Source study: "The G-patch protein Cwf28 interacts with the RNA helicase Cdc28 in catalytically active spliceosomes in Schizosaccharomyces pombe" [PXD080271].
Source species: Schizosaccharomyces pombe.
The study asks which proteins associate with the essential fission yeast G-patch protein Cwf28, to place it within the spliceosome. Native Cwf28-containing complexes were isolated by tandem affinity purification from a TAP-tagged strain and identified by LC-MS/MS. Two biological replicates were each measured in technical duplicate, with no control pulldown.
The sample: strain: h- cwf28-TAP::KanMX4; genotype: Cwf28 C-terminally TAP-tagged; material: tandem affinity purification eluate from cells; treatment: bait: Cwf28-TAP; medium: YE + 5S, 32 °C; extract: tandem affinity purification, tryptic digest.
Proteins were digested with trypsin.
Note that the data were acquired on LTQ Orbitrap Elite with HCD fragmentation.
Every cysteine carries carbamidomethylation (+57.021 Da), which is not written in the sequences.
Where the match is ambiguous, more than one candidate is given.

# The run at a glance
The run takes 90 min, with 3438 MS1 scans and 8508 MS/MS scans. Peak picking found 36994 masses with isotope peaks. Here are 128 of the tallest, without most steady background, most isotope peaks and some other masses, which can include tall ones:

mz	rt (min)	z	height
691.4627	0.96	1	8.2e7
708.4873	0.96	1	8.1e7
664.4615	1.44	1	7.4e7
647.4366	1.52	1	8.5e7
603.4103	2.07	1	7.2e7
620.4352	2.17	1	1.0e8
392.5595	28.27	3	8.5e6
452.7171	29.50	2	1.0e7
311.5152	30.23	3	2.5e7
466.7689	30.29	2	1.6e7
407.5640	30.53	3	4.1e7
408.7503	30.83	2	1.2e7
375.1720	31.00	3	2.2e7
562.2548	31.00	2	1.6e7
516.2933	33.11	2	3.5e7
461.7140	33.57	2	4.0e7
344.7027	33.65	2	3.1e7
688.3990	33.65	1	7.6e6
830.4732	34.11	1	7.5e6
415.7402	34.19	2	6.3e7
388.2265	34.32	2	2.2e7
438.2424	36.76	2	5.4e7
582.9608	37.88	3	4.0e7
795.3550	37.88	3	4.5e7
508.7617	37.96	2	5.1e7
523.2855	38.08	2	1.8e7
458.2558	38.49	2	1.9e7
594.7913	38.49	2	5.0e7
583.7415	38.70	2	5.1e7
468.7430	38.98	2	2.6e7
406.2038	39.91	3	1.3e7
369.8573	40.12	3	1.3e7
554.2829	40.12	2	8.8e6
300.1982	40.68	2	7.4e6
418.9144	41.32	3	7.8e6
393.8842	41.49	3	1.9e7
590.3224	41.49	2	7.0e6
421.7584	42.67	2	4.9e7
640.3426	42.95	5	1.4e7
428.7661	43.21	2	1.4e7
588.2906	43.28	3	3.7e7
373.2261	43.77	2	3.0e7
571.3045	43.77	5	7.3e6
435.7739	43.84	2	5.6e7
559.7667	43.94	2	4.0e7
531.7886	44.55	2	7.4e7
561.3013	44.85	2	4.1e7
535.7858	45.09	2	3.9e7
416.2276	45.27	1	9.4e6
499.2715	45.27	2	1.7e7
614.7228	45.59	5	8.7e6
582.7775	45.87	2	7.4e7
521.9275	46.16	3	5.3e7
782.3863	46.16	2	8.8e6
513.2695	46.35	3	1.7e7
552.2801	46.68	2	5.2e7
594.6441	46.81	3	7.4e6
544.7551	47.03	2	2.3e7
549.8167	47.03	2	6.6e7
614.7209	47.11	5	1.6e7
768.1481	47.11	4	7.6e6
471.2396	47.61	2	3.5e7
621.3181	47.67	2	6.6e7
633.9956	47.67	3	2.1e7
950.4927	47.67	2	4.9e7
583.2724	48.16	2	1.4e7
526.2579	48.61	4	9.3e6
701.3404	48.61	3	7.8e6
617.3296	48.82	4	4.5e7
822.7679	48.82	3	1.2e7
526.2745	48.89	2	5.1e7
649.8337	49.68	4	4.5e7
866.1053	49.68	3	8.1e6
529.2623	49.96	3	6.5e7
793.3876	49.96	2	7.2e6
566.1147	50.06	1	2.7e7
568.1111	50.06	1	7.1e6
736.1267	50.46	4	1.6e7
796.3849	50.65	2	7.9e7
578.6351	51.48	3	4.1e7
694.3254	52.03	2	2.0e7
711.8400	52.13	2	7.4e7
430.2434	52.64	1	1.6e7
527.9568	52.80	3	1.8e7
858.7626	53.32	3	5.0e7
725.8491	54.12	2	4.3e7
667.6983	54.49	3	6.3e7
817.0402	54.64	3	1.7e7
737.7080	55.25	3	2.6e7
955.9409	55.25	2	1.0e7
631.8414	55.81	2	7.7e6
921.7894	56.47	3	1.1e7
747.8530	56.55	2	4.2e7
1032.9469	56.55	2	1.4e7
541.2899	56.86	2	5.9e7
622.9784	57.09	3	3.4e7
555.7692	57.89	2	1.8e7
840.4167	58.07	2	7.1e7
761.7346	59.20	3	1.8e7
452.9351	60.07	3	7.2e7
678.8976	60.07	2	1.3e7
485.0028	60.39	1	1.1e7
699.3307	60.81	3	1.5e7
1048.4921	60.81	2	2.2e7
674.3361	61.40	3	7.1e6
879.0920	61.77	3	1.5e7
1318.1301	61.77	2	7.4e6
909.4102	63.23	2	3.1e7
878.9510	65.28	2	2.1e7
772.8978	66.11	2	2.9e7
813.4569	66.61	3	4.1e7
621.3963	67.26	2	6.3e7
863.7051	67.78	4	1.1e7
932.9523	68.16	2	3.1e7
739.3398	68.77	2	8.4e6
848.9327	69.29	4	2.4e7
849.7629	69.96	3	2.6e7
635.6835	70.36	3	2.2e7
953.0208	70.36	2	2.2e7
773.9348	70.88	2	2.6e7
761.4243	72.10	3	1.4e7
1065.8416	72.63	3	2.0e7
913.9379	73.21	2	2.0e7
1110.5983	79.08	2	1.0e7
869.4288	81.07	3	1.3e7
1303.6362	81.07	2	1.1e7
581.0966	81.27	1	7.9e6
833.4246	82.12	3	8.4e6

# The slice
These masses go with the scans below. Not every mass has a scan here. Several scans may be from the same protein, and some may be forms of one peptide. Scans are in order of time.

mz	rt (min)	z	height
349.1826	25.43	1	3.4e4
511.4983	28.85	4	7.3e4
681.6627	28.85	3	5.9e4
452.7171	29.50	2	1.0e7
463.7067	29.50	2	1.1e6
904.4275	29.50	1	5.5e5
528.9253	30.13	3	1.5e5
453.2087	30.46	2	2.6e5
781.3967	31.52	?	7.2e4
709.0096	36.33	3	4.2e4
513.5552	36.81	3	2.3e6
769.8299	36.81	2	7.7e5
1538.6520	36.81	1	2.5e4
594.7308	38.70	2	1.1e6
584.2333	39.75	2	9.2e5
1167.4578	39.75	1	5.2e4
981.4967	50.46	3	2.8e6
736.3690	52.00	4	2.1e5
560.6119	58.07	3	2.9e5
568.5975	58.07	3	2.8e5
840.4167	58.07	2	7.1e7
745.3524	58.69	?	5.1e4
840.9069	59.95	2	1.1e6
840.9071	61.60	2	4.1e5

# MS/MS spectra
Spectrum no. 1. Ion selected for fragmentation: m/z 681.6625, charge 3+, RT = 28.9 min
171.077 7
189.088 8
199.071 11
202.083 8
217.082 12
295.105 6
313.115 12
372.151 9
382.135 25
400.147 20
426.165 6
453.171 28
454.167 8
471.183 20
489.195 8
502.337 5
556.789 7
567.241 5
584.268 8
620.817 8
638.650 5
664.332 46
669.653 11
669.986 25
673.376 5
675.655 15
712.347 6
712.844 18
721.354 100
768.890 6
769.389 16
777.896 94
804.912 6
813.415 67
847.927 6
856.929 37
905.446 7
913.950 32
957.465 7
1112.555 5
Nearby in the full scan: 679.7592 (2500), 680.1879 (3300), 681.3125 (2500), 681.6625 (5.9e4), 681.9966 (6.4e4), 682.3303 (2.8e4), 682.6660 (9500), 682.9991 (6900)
Top candidate: ESNSALNSQNEHTEVQKK
Certainty: 99%
Interpreted peaks:
- 189.09: a2
- 199.07: b2-H2O
- 202.08: internal SN
- 217.08: b2
- 313.12: b3-H2O
- 372.15: internal QNE
- 400.15: b4-H2O
- 471.18: b5-H2O
- 489.20: b5
- 502.34: y4
- 556.79: y9++
- 584.27: b6-H2O
- 620.82: y10++
- 638.65: y17+++
- 664.33: y11++
- 675.66: p-H2O+++
- 712.35: y12-H2O++
- 712.84: y12-NH3++
- 721.35: y12++
- 768.89: y13-H2O++
- 769.39: y13-NH3++
- 777.90: y13++
- 804.91: y14-NH3++
- 813.42: y14++
- 847.93: y15-H2O++
- 856.93: y15++
- 905.45: y16-NH3++
- 913.95: y16++
- 957.47: y17++
- 1112.56: y9

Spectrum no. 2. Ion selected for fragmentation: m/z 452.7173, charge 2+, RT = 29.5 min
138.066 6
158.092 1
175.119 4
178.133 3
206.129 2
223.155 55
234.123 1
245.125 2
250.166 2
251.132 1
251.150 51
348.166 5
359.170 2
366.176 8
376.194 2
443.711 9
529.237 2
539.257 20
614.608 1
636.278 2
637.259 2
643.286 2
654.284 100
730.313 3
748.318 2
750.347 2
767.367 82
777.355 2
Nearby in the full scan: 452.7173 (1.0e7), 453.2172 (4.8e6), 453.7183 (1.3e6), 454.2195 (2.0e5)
Top candidate: HLDYNSR
Certainty: 99%
Interpreted peaks:
- 158.09: y1-NH3
- 175.12: y1
- 223.16: a2
- 245.13: y2-NH3
- 251.15: b2
- 348.17: b3-H2O
- 359.17: y3-NH3
- 366.18: b3
- 376.19: y3
- 443.71: p-H2O++
- 529.24: b4
- 539.26: y4
- 636.28: y5-H2O
- 637.26: y5-NH3
- 643.29: b5
- 654.28: y5
- 730.31: b6
- 750.35: y6-NH3
- 767.37: y6

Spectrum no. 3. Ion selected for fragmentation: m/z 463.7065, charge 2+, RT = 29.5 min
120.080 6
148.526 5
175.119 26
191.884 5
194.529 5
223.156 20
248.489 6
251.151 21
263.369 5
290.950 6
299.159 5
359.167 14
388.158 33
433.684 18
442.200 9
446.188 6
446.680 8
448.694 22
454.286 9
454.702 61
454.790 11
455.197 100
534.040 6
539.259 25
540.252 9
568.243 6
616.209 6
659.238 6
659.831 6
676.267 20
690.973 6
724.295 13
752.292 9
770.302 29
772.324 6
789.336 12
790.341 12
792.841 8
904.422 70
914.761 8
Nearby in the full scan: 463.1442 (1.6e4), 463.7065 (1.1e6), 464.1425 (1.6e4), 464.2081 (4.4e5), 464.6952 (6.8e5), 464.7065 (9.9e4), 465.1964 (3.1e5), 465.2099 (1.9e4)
Against scan 2, the neutral mass is about 21.98 Da heavier. Shared peaks include scan 2's b2, y1 and y4. Moved by the same mass: that scan's b3 to 388.16, b6 to 752.29, y5 to 676.27, y6 to 789.34.
Top candidate: HLDYNSR, carrying a sodium ion in place of a proton (+21.982 Da) at an undetermined site
Certainty: 90%
Interpreted peaks:
- 175.12: y1
- 223.16: a2
- 251.15: b2
- 359.17: y3-NH3
- 388.16: b3
- 454.70: p-H2O++
- 455.20: p-NH3++
- 539.26: y4
- 659.24: y5-NH3
- 676.27: y5
- 752.29: b6
- 772.32: y6-NH3
- 789.34: y6
- 790.34: y6 M+1

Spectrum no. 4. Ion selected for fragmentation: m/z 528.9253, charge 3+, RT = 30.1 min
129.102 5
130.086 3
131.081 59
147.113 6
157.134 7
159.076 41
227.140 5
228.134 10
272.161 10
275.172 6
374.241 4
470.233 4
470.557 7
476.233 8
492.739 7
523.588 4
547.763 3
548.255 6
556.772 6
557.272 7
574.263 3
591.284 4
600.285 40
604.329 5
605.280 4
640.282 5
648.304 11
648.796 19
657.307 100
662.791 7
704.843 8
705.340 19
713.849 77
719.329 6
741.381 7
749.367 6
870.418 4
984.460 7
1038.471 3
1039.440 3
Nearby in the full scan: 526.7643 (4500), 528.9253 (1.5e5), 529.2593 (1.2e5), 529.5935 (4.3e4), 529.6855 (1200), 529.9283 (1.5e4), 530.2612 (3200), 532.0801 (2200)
Top candidate: SALNSQNEHTEVQK
Certainty: 99%
Interpreted peaks:
- 129.10: y1-H2O
- 130.09: y1-NH3
- 131.08: a2
- 147.11: y1
- 159.08: b2
- 228.13: internal LN
- 272.16: b3
- 275.17: y2
- 374.24: y3
- 476.23: y12+++
- 492.74: y8++
- 547.76: y9-H2O++
- 548.26: y9-NH3++
- 556.77: y9++
- 557.27: y9++ M+1
- 591.28: y10-H2O++
- 600.29: y10++
- 604.33: y5
- 648.30: y11-H2O++
- 648.80: y11-NH3++
- 657.31: y11++
- 704.84: y12-H2O++
- 705.34: y12-NH3++
- 713.85: y12++
- 741.38: y6
- 749.37: y13++

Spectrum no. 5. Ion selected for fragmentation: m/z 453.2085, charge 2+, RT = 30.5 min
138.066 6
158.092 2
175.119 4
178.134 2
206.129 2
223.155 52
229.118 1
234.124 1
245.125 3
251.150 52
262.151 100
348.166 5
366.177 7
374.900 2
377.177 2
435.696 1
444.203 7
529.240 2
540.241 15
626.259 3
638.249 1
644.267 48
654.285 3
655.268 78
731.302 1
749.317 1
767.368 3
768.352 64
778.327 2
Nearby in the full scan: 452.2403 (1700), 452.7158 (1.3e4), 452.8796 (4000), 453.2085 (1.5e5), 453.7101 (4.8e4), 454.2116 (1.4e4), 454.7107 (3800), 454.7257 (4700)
Compared with scan 2, the neutral mass is about 0.98 Da heavier. Shared peaks include scan 2's b2, b3, b4 and y1. Moved by the same mass: scan 2's b5 to 644.27, b6 to 731.30, y3 to 377.18, y4 to 540.24, y5 to 655.27.
Top candidate: HLDYN[Deamidated]SR
Certainty: 99%
Interpreted peaks:
- 158.09: y1-NH3
- 175.12: y1
- 223.16: a2
- 229.12: internal LD
- 245.13: y2-NH3
- 251.15: b2
- 262.15: y2
- 348.17: b3-H2O
- 366.18: b3
- 377.18: y3
- 444.20: p-H2O++
- 529.24: b4
- 540.24: y4
- 626.26: b5-H2O
- 644.27: b5
- 655.27: y5
- 731.30: b6
- 768.35: y6

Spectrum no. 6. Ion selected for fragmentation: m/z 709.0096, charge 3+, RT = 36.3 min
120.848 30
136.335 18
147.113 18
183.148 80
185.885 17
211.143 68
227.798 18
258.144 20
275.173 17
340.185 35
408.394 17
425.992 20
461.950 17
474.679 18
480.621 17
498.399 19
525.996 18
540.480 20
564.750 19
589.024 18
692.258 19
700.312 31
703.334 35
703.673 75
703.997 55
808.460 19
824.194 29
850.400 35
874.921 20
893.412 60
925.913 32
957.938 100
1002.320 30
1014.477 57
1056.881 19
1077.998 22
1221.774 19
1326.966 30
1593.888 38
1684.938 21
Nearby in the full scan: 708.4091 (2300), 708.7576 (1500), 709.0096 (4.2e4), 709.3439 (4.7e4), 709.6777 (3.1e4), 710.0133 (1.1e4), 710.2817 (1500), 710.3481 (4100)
Top candidate: PLESNSALNSQNEHTEVQK
Certainty: 85%
Other candidates: another sequence or form, 15%
Interpreted peaks:
- 147.11: y1
- 183.15: a2
- 211.14: b2
- 258.14: y2-NH3
- 275.17: y2
- 340.19: b3
- 703.33: p-NH3+++
- 703.67: p-NH3+++ M+1
- 893.41: y16++
- 925.91: b17++
- 957.94: y17++
- 1014.48: y18++

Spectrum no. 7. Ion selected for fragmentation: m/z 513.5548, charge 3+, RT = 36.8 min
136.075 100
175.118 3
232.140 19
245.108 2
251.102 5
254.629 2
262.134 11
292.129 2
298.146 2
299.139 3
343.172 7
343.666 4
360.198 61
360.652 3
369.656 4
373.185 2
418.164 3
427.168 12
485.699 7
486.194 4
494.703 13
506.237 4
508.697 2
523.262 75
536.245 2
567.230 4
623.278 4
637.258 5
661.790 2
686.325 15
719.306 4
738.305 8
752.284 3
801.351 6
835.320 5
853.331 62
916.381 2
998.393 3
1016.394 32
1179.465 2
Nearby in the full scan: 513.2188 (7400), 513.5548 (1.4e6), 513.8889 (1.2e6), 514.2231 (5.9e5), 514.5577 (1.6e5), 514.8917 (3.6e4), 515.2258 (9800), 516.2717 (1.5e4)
Top candidate: TDRYSDDYYQGR
Certainty: 99%
Interpreted peaks:
- 136.08: imm. Y
- 175.12: y1
- 232.14: y2
- 251.10: internal YS
- 262.13: y4++
- 292.13: internal YQ
- 343.17: y3-NH3
- 343.67: y5++
- 360.20: y3
- 360.65: b6-H2O++
- 369.66: b6++
- 373.19: b3
- 418.16: b7-H2O++
- 427.17: b7++
- 506.24: y4-NH3
- 508.70: b8++
- 523.26: y4
- 536.25: b4
- 623.28: b5
- 661.79: y10++
- 686.33: y5
- 719.31: y11++
- 738.31: b6
- 801.35: y6
- 835.32: b7-H2O
- 853.33: b7
- 916.38: y7
- 998.39: b8-H2O
- 1016.39: b8
- 1179.47: b9

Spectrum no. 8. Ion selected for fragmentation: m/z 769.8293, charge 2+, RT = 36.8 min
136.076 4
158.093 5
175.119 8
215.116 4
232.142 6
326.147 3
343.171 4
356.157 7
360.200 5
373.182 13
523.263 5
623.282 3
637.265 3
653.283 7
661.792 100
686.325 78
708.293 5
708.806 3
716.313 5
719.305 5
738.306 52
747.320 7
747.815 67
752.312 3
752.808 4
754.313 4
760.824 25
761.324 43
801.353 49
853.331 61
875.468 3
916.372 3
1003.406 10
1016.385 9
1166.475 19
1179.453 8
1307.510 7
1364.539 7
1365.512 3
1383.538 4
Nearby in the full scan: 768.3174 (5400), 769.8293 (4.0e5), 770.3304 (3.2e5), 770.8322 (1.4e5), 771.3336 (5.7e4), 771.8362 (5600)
The same neutral mass as scan 7, at another charge and at about the same time. The peaks in common include that scan's y2, y3, y4, y5, y6, y7, y10++ and y11++.
Top candidate: TDRYSDDYYQGR
Certainty: 99%
Interpreted peaks:
- 136.08: imm. Y
- 158.09: y1-NH3
- 175.12: y1
- 215.12: y2-NH3
- 232.14: y2
- 343.17: y3-NH3
- 356.16: b3-NH3
- 360.20: y3
- 373.18: b3
- 523.26: y4
- 623.28: b5
- 653.28: y10-NH3++
- 661.79: y10++
- 686.33: y5
- 719.31: y11++
- 738.31: b6
- 760.82: p-H2O++
- 761.32: p-NH3++
- 801.35: y6
- 853.33: b7
- 916.37: y7
- 1003.41: y8
- 1016.39: b8
- 1166.48: y9
- 1179.45: b9
- 1307.51: b10
- 1364.54: b11

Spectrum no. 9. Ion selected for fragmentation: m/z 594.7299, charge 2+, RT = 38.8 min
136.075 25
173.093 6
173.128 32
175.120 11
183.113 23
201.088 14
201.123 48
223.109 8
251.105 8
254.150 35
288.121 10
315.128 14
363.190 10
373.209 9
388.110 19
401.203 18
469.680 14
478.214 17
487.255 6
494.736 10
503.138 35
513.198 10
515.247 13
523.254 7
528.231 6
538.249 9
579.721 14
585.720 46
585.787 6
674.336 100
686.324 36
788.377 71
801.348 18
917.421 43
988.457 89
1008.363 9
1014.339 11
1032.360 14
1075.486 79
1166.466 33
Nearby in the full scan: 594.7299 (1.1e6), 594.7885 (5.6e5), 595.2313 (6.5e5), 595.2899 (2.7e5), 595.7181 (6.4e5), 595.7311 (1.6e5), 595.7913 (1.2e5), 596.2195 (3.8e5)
Compared with scan 7, the neutral mass is about 350.20 Da lighter. Recurring here: scan 7's y1, y4, y5 and y6. Moved by the same mass: that scan's b6 to 388.11 (b3 here), b7 to 503.14 (b4 here).
Top candidate: YSDDYYQGR plus a sodium ion in place of a proton (+21.982 Da), site not determined
Certainty: 90%
Interpreted peaks:
- 136.08: imm. Y
- 175.12: y1
- 223.11: a2
- 251.11: b2
- 388.11: b3
- 469.68: y7++
- 503.14: b4
- 513.20: y8++
- 523.25: y4
- 585.72: p-H2O++
- 686.32: y5
- 801.35: y6
- 1008.36: y8-NH3
- 1014.34: b8

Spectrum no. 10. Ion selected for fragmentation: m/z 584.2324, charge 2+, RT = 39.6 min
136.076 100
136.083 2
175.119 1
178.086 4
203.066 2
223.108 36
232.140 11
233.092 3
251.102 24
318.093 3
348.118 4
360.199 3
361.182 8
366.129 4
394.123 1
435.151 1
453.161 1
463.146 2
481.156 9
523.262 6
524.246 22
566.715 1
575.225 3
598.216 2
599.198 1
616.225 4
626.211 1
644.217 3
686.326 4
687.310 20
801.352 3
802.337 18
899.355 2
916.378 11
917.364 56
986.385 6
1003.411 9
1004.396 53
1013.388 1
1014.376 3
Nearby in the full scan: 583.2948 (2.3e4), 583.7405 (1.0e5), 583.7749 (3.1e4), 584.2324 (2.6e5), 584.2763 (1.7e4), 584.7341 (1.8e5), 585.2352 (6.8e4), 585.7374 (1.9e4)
Top candidate: YSDDYYQ[Deamidated]GR
Certainty: 98%
Interpreted peaks:
- 136.08: imm. Y
- 175.12: y1
- 203.07: internal SD
- 223.11: a2
- 232.14: y2
- 233.09: b2-H2O
- 251.10: b2
- 318.09: internal SDD
- 348.12: b3-H2O
- 361.18: y3
- 366.13: b3
- 394.12: internal DDY
- 453.16: a4
- 463.15: b4-H2O
- 481.16: b4
- 524.25: y4
- 575.23: p-H2O++
- 616.23: a5
- 626.21: b5-H2O
- 644.22: b5
- 687.31: y5
- 802.34: y6
- 899.36: y7-H2O
- 917.36: y7
- 986.39: y8-H2O
- 1004.40: y8

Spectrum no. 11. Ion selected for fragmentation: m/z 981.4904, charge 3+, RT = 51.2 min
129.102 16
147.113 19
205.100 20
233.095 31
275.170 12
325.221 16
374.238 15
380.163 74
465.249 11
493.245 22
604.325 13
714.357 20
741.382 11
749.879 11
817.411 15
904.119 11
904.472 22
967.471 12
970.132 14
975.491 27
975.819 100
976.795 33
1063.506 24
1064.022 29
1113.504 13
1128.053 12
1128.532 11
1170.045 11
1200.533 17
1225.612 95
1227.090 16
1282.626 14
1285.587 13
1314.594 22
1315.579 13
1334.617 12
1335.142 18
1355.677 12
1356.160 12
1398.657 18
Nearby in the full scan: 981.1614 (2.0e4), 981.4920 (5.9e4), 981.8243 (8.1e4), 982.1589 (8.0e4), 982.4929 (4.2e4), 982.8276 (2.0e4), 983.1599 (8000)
Top candidate: TMFLPVKPLESNSALNSQ[Deamidated]NEHTEVQK
Certainty: 50%
Other candidates: TMFLPVKPLESNSALNSQN[Deamidated]EHTEVQK, 35%; another sequence or form, 15%
The site of the modification is ambiguous.
Interpreted peaks (first sequence):
- 129.10: y1-H2O
- 147.11: y1
- 205.10: a2
- 233.10: b2
- 275.17: y2
- 325.22: internal PVK
- 374.24: y3
- 380.16: b3
- 465.25: a4
- 493.25: b4
- 604.33: y5
- 714.36: b13-NH3++
- 741.38: y6
- 749.88: b14-NH3++
- 904.12: y24+++
- 975.49: p-H2O+++
- 975.82: p-NH3+++
- 1063.51: y19++
- 1113.50: y9
- 1200.53: y10
- 1225.61: y22++
- 1314.59: y11
- 1355.68: y24++
- 1398.66: b25++

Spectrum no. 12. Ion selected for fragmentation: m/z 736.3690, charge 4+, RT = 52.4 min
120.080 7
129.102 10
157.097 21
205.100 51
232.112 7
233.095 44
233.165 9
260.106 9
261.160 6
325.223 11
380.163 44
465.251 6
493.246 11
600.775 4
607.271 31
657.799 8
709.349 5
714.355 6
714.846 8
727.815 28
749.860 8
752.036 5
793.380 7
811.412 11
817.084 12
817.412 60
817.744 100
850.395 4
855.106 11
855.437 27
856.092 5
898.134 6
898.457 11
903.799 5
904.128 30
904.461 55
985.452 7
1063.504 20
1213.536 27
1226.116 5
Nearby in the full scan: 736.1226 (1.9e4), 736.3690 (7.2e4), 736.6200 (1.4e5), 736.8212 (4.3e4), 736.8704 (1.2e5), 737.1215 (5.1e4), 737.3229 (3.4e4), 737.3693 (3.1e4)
Top candidate: TMFLPVKPLESNSALNSQNEHTEVQ[Deamidated]K
Certainty: 40%
Other candidates: TMFLPVKPLESNSALNSQN[Deamidated]EHTEVQK, 40%; TMFLPVKPLESNSALNSQ[Deamidated]NEHTEVQK, 5%; another sequence or form, 15%
The site of the modification is ambiguous.
Interpreted peaks (first sequence):
- 120.08: imm. F
- 129.10: y1-H2O
- 205.10: a2
- 233.10: b2
- 233.17: internal FL-CO
- 261.16: internal FL
- 325.22: internal PVK
- 380.16: b3
- 465.25: a4
- 493.25: b4
- 600.78: y10++
- 657.80: y11++
- 749.86: y13++
- 752.04: y20+++
- 793.38: y14++
- 817.41: y22+++
- 817.74: y22+++ M+1
- 850.40: y15++
- 855.11: y23+++
- 855.44: y23+++ M+1
- 904.13: y24+++
- 904.46: y24+++ M+1
- 985.45: y8
- 1063.50: y19++

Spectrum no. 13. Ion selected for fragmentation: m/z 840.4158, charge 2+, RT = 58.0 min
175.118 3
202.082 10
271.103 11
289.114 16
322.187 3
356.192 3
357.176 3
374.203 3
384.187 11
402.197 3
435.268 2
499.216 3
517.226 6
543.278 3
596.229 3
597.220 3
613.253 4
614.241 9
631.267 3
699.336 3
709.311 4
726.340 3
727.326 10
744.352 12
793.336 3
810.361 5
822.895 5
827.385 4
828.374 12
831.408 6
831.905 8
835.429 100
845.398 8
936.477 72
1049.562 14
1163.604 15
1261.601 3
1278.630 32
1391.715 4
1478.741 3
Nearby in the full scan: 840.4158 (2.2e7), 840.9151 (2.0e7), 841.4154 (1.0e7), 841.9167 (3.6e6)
Top candidate: SNSIDNLTPSSELFR
Certainty: 99%
Interpreted peaks:
- 175.12: y1
- 202.08: b2
- 271.10: b3-H2O
- 289.11: b3
- 322.19: y2
- 374.20: a4
- 384.19: b4-H2O
- 402.20: b4
- 435.27: y3
- 499.22: b5-H2O
- 517.23: b5
- 613.25: b6-H2O
- 614.24: b6-NH3
- 631.27: b6
- 726.34: b7-H2O
- 727.33: b7-NH3
- 744.35: b7
- 827.39: b8-H2O
- 828.37: b8-NH3
- 831.41: p-H2O++
- 831.91: p-NH3++
- 835.43: y7
- 845.40: b8
- 936.48: y8
- 1049.56: y9
- 1163.60: y10
- 1261.60: y11-NH3
- 1278.63: y11
- 1391.72: y12
- 1478.74: y13

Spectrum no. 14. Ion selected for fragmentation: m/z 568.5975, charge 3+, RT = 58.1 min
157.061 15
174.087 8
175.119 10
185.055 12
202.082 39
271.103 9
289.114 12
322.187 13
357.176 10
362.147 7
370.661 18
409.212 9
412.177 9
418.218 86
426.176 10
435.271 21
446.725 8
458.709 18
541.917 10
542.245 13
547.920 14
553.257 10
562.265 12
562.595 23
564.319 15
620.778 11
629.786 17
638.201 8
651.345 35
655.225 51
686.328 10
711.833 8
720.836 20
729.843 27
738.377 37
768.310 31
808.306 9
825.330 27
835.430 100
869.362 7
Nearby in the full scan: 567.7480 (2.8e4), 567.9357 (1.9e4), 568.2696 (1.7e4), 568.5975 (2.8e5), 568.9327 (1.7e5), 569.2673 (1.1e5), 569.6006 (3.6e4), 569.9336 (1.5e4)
Compared with scan 13, the neutral mass is about 23.95 Da heavier. Shared peaks include scan 13's b2, b3, y1, y2, y3 and y7. Moved by the same mass: that scan's b6 to 655.23, b7 to 768.31, b8 to 869.36.
Top candidate: SNSIDNLTPSSELFR plus an aluminium ion in place of three protons (+23.958 Da), site not determined
Certainty: 90%
Interpreted peaks:
- 174.09: a2
- 175.12: y1
- 185.06: b2-NH3
- 202.08: b2
- 271.10: b3-H2O
- 289.11: b3
- 322.19: y2
- 409.21: y7-H2O++
- 418.22: y7++
- 435.27: y3
- 562.60: p-H2O+++
- 564.32: y4
- 638.20: b6-NH3
- 651.35: y5
- 655.23: b6
- 738.38: y6
- 768.31: b7
- 835.43: y7
- 869.36: b8

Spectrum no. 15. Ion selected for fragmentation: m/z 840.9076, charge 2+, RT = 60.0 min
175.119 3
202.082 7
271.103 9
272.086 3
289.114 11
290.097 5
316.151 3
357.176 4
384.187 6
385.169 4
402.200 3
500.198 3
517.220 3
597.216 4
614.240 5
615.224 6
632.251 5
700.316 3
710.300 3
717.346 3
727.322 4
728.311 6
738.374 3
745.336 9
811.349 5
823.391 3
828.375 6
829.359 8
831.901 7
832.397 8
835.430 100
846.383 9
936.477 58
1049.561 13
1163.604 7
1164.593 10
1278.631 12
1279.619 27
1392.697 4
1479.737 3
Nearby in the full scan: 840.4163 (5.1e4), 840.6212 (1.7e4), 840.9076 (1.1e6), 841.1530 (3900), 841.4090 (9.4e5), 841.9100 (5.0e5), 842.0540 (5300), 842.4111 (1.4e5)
Relative to scan 13, this peptide measures about 0.98 Da heavier. Recurring here: scan 13's b2, b3, b4, b5, y1, y7, y8 and y9. Moved by the same mass: that scan's b6 to 632.25, b7 to 745.34, b8 to 846.38, y10 to 1164.59, y11 to 1279.62.
Top candidate: SNSIDN[Deamidated]LTPSSELFR
Certainty: 95%
Interpreted peaks:
- 175.12: y1
- 202.08: b2
- 271.10: b3-H2O
- 272.09: b3-NH3
- 289.11: b3
- 316.15: internal SID
- 384.19: b4-H2O
- 385.17: b4-NH3
- 402.20: b4
- 500.20: b5-NH3
- 517.22: b5
- 614.24: b6-H2O
- 615.22: b6-NH3
- 632.25: b6
- 727.32: b7-H2O
- 728.31: b7-NH3
- 738.37: y6
- 745.34: b7
- 828.38: b8-H2O
- 829.36: b8-NH3
- 831.90: p-H2O++
- 832.40: p-NH3++
- 835.43: y7
- 846.38: b8
- 936.48: y8
- 1049.56: y9
- 1164.59: y10
- 1279.62: y11
- 1392.70: y12
- 1479.74: y13

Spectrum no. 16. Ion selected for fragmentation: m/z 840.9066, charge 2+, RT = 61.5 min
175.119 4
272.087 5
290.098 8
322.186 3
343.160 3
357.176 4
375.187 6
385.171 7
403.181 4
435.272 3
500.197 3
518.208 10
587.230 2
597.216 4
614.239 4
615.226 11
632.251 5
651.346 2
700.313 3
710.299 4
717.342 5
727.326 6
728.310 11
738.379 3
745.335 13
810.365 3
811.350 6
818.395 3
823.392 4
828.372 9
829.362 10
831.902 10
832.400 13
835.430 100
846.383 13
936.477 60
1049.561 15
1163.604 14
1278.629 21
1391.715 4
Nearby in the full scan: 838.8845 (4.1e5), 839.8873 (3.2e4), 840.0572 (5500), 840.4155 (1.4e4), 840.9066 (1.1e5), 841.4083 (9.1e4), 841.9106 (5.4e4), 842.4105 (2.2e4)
The same precursor as scan 15, but 2 min later. A modification may sit on another residue here, which would move the fragments between the two sites. The peaks in common include scan 15's b6, b7, b8, y1, y6, y7, y8 and y9.
Top candidate: SN[Deamidated]SIDNLTPSSELFR
Certainty: 95%
Interpreted peaks:
- 175.12: y1
- 272.09: b3-H2O
- 290.10: b3
- 322.19: y2
- 343.16: internal IDN
- 375.19: a4
- 385.17: b4-H2O
- 403.18: b4
- 435.27: y3
- 500.20: b5-H2O
- 518.21: b5
- 614.24: b6-H2O
- 615.23: b6-NH3
- 632.25: b6
- 651.35: y5
- 717.34: a7
- 727.33: b7-H2O
- 728.31: b7-NH3
- 738.38: y6
- 745.34: b7
- 828.37: b8-H2O
- 829.36: b8-NH3
- 831.90: p-H2O++
- 832.40: p-NH3++
- 835.43: y7
- 846.38: b8
- 936.48: y8
- 1049.56: y9
- 1163.60: y10
- 1278.63: y11
- 1391.72: y12

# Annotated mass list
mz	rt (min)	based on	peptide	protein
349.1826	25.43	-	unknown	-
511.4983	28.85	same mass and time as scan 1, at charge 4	ESNSALNSQNEHTEVQKK	cwf28
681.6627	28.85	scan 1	ESNSALNSQNEHTEVQKK	cwf28
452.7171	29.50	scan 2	HLDYNSR	cwf28
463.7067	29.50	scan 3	HLDYNSR plus a sodium ion in place of a proton (+21.982 Da), site not determined	cwf28
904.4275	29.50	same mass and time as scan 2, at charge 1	HLDYNSR	cwf28
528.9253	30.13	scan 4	SALNSQNEHTEVQK	cwf28
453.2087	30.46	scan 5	HLDYN[Deamidated]SR	cwf28
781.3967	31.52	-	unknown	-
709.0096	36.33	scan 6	PLESNSALNSQNEHTEVQK	cwf28
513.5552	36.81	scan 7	TDRYSDDYYQGR	cwf28
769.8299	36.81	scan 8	TDRYSDDYYQGR	cwf28
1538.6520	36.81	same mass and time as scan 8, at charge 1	TDRYSDDYYQGR	cwf28
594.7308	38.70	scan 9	YSDDYYQGR, carrying a sodium ion in place of a proton (+21.982 Da) at an undetermined site	cwf28
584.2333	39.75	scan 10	YSDDYYQ[Deamidated]GR	cwf28
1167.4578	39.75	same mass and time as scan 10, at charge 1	YSDDYYQ[Deamidated]GR	cwf28
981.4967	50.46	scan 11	TMFLPVKPLESNSALNSQ[Deamidated]NEHTEVQK (site uncertain)	cwf28
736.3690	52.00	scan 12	TMFLPVKPLESNSALNSQNEHTEVQ[Deamidated]K (site uncertain)	cwf28
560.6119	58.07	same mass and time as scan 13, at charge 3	SNSIDNLTPSSELFR	cwf28
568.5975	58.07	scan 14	SNSIDNLTPSSELFR + an aluminium ion in place of three protons (+23.958 Da) (site open)	cwf28
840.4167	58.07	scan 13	SNSIDNLTPSSELFR	cwf28
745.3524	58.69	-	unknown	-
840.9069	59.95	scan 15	SNSIDN[Deamidated]LTPSSELFR	cwf28
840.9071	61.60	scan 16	SN[Deamidated]SIDNLTPSSELFR	cwf28

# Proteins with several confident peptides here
- Scans 1, 2, 3, 4, 5, 6, 7, 8, 9, 10, 11, 12, 13, 14, 15 and 16: 8 peptides of Pre-mRNA-splicing factor cwf28 (cwf28, O43031). These scans cover residues 248-289, 307-313 and 340-351 of its 381 residues.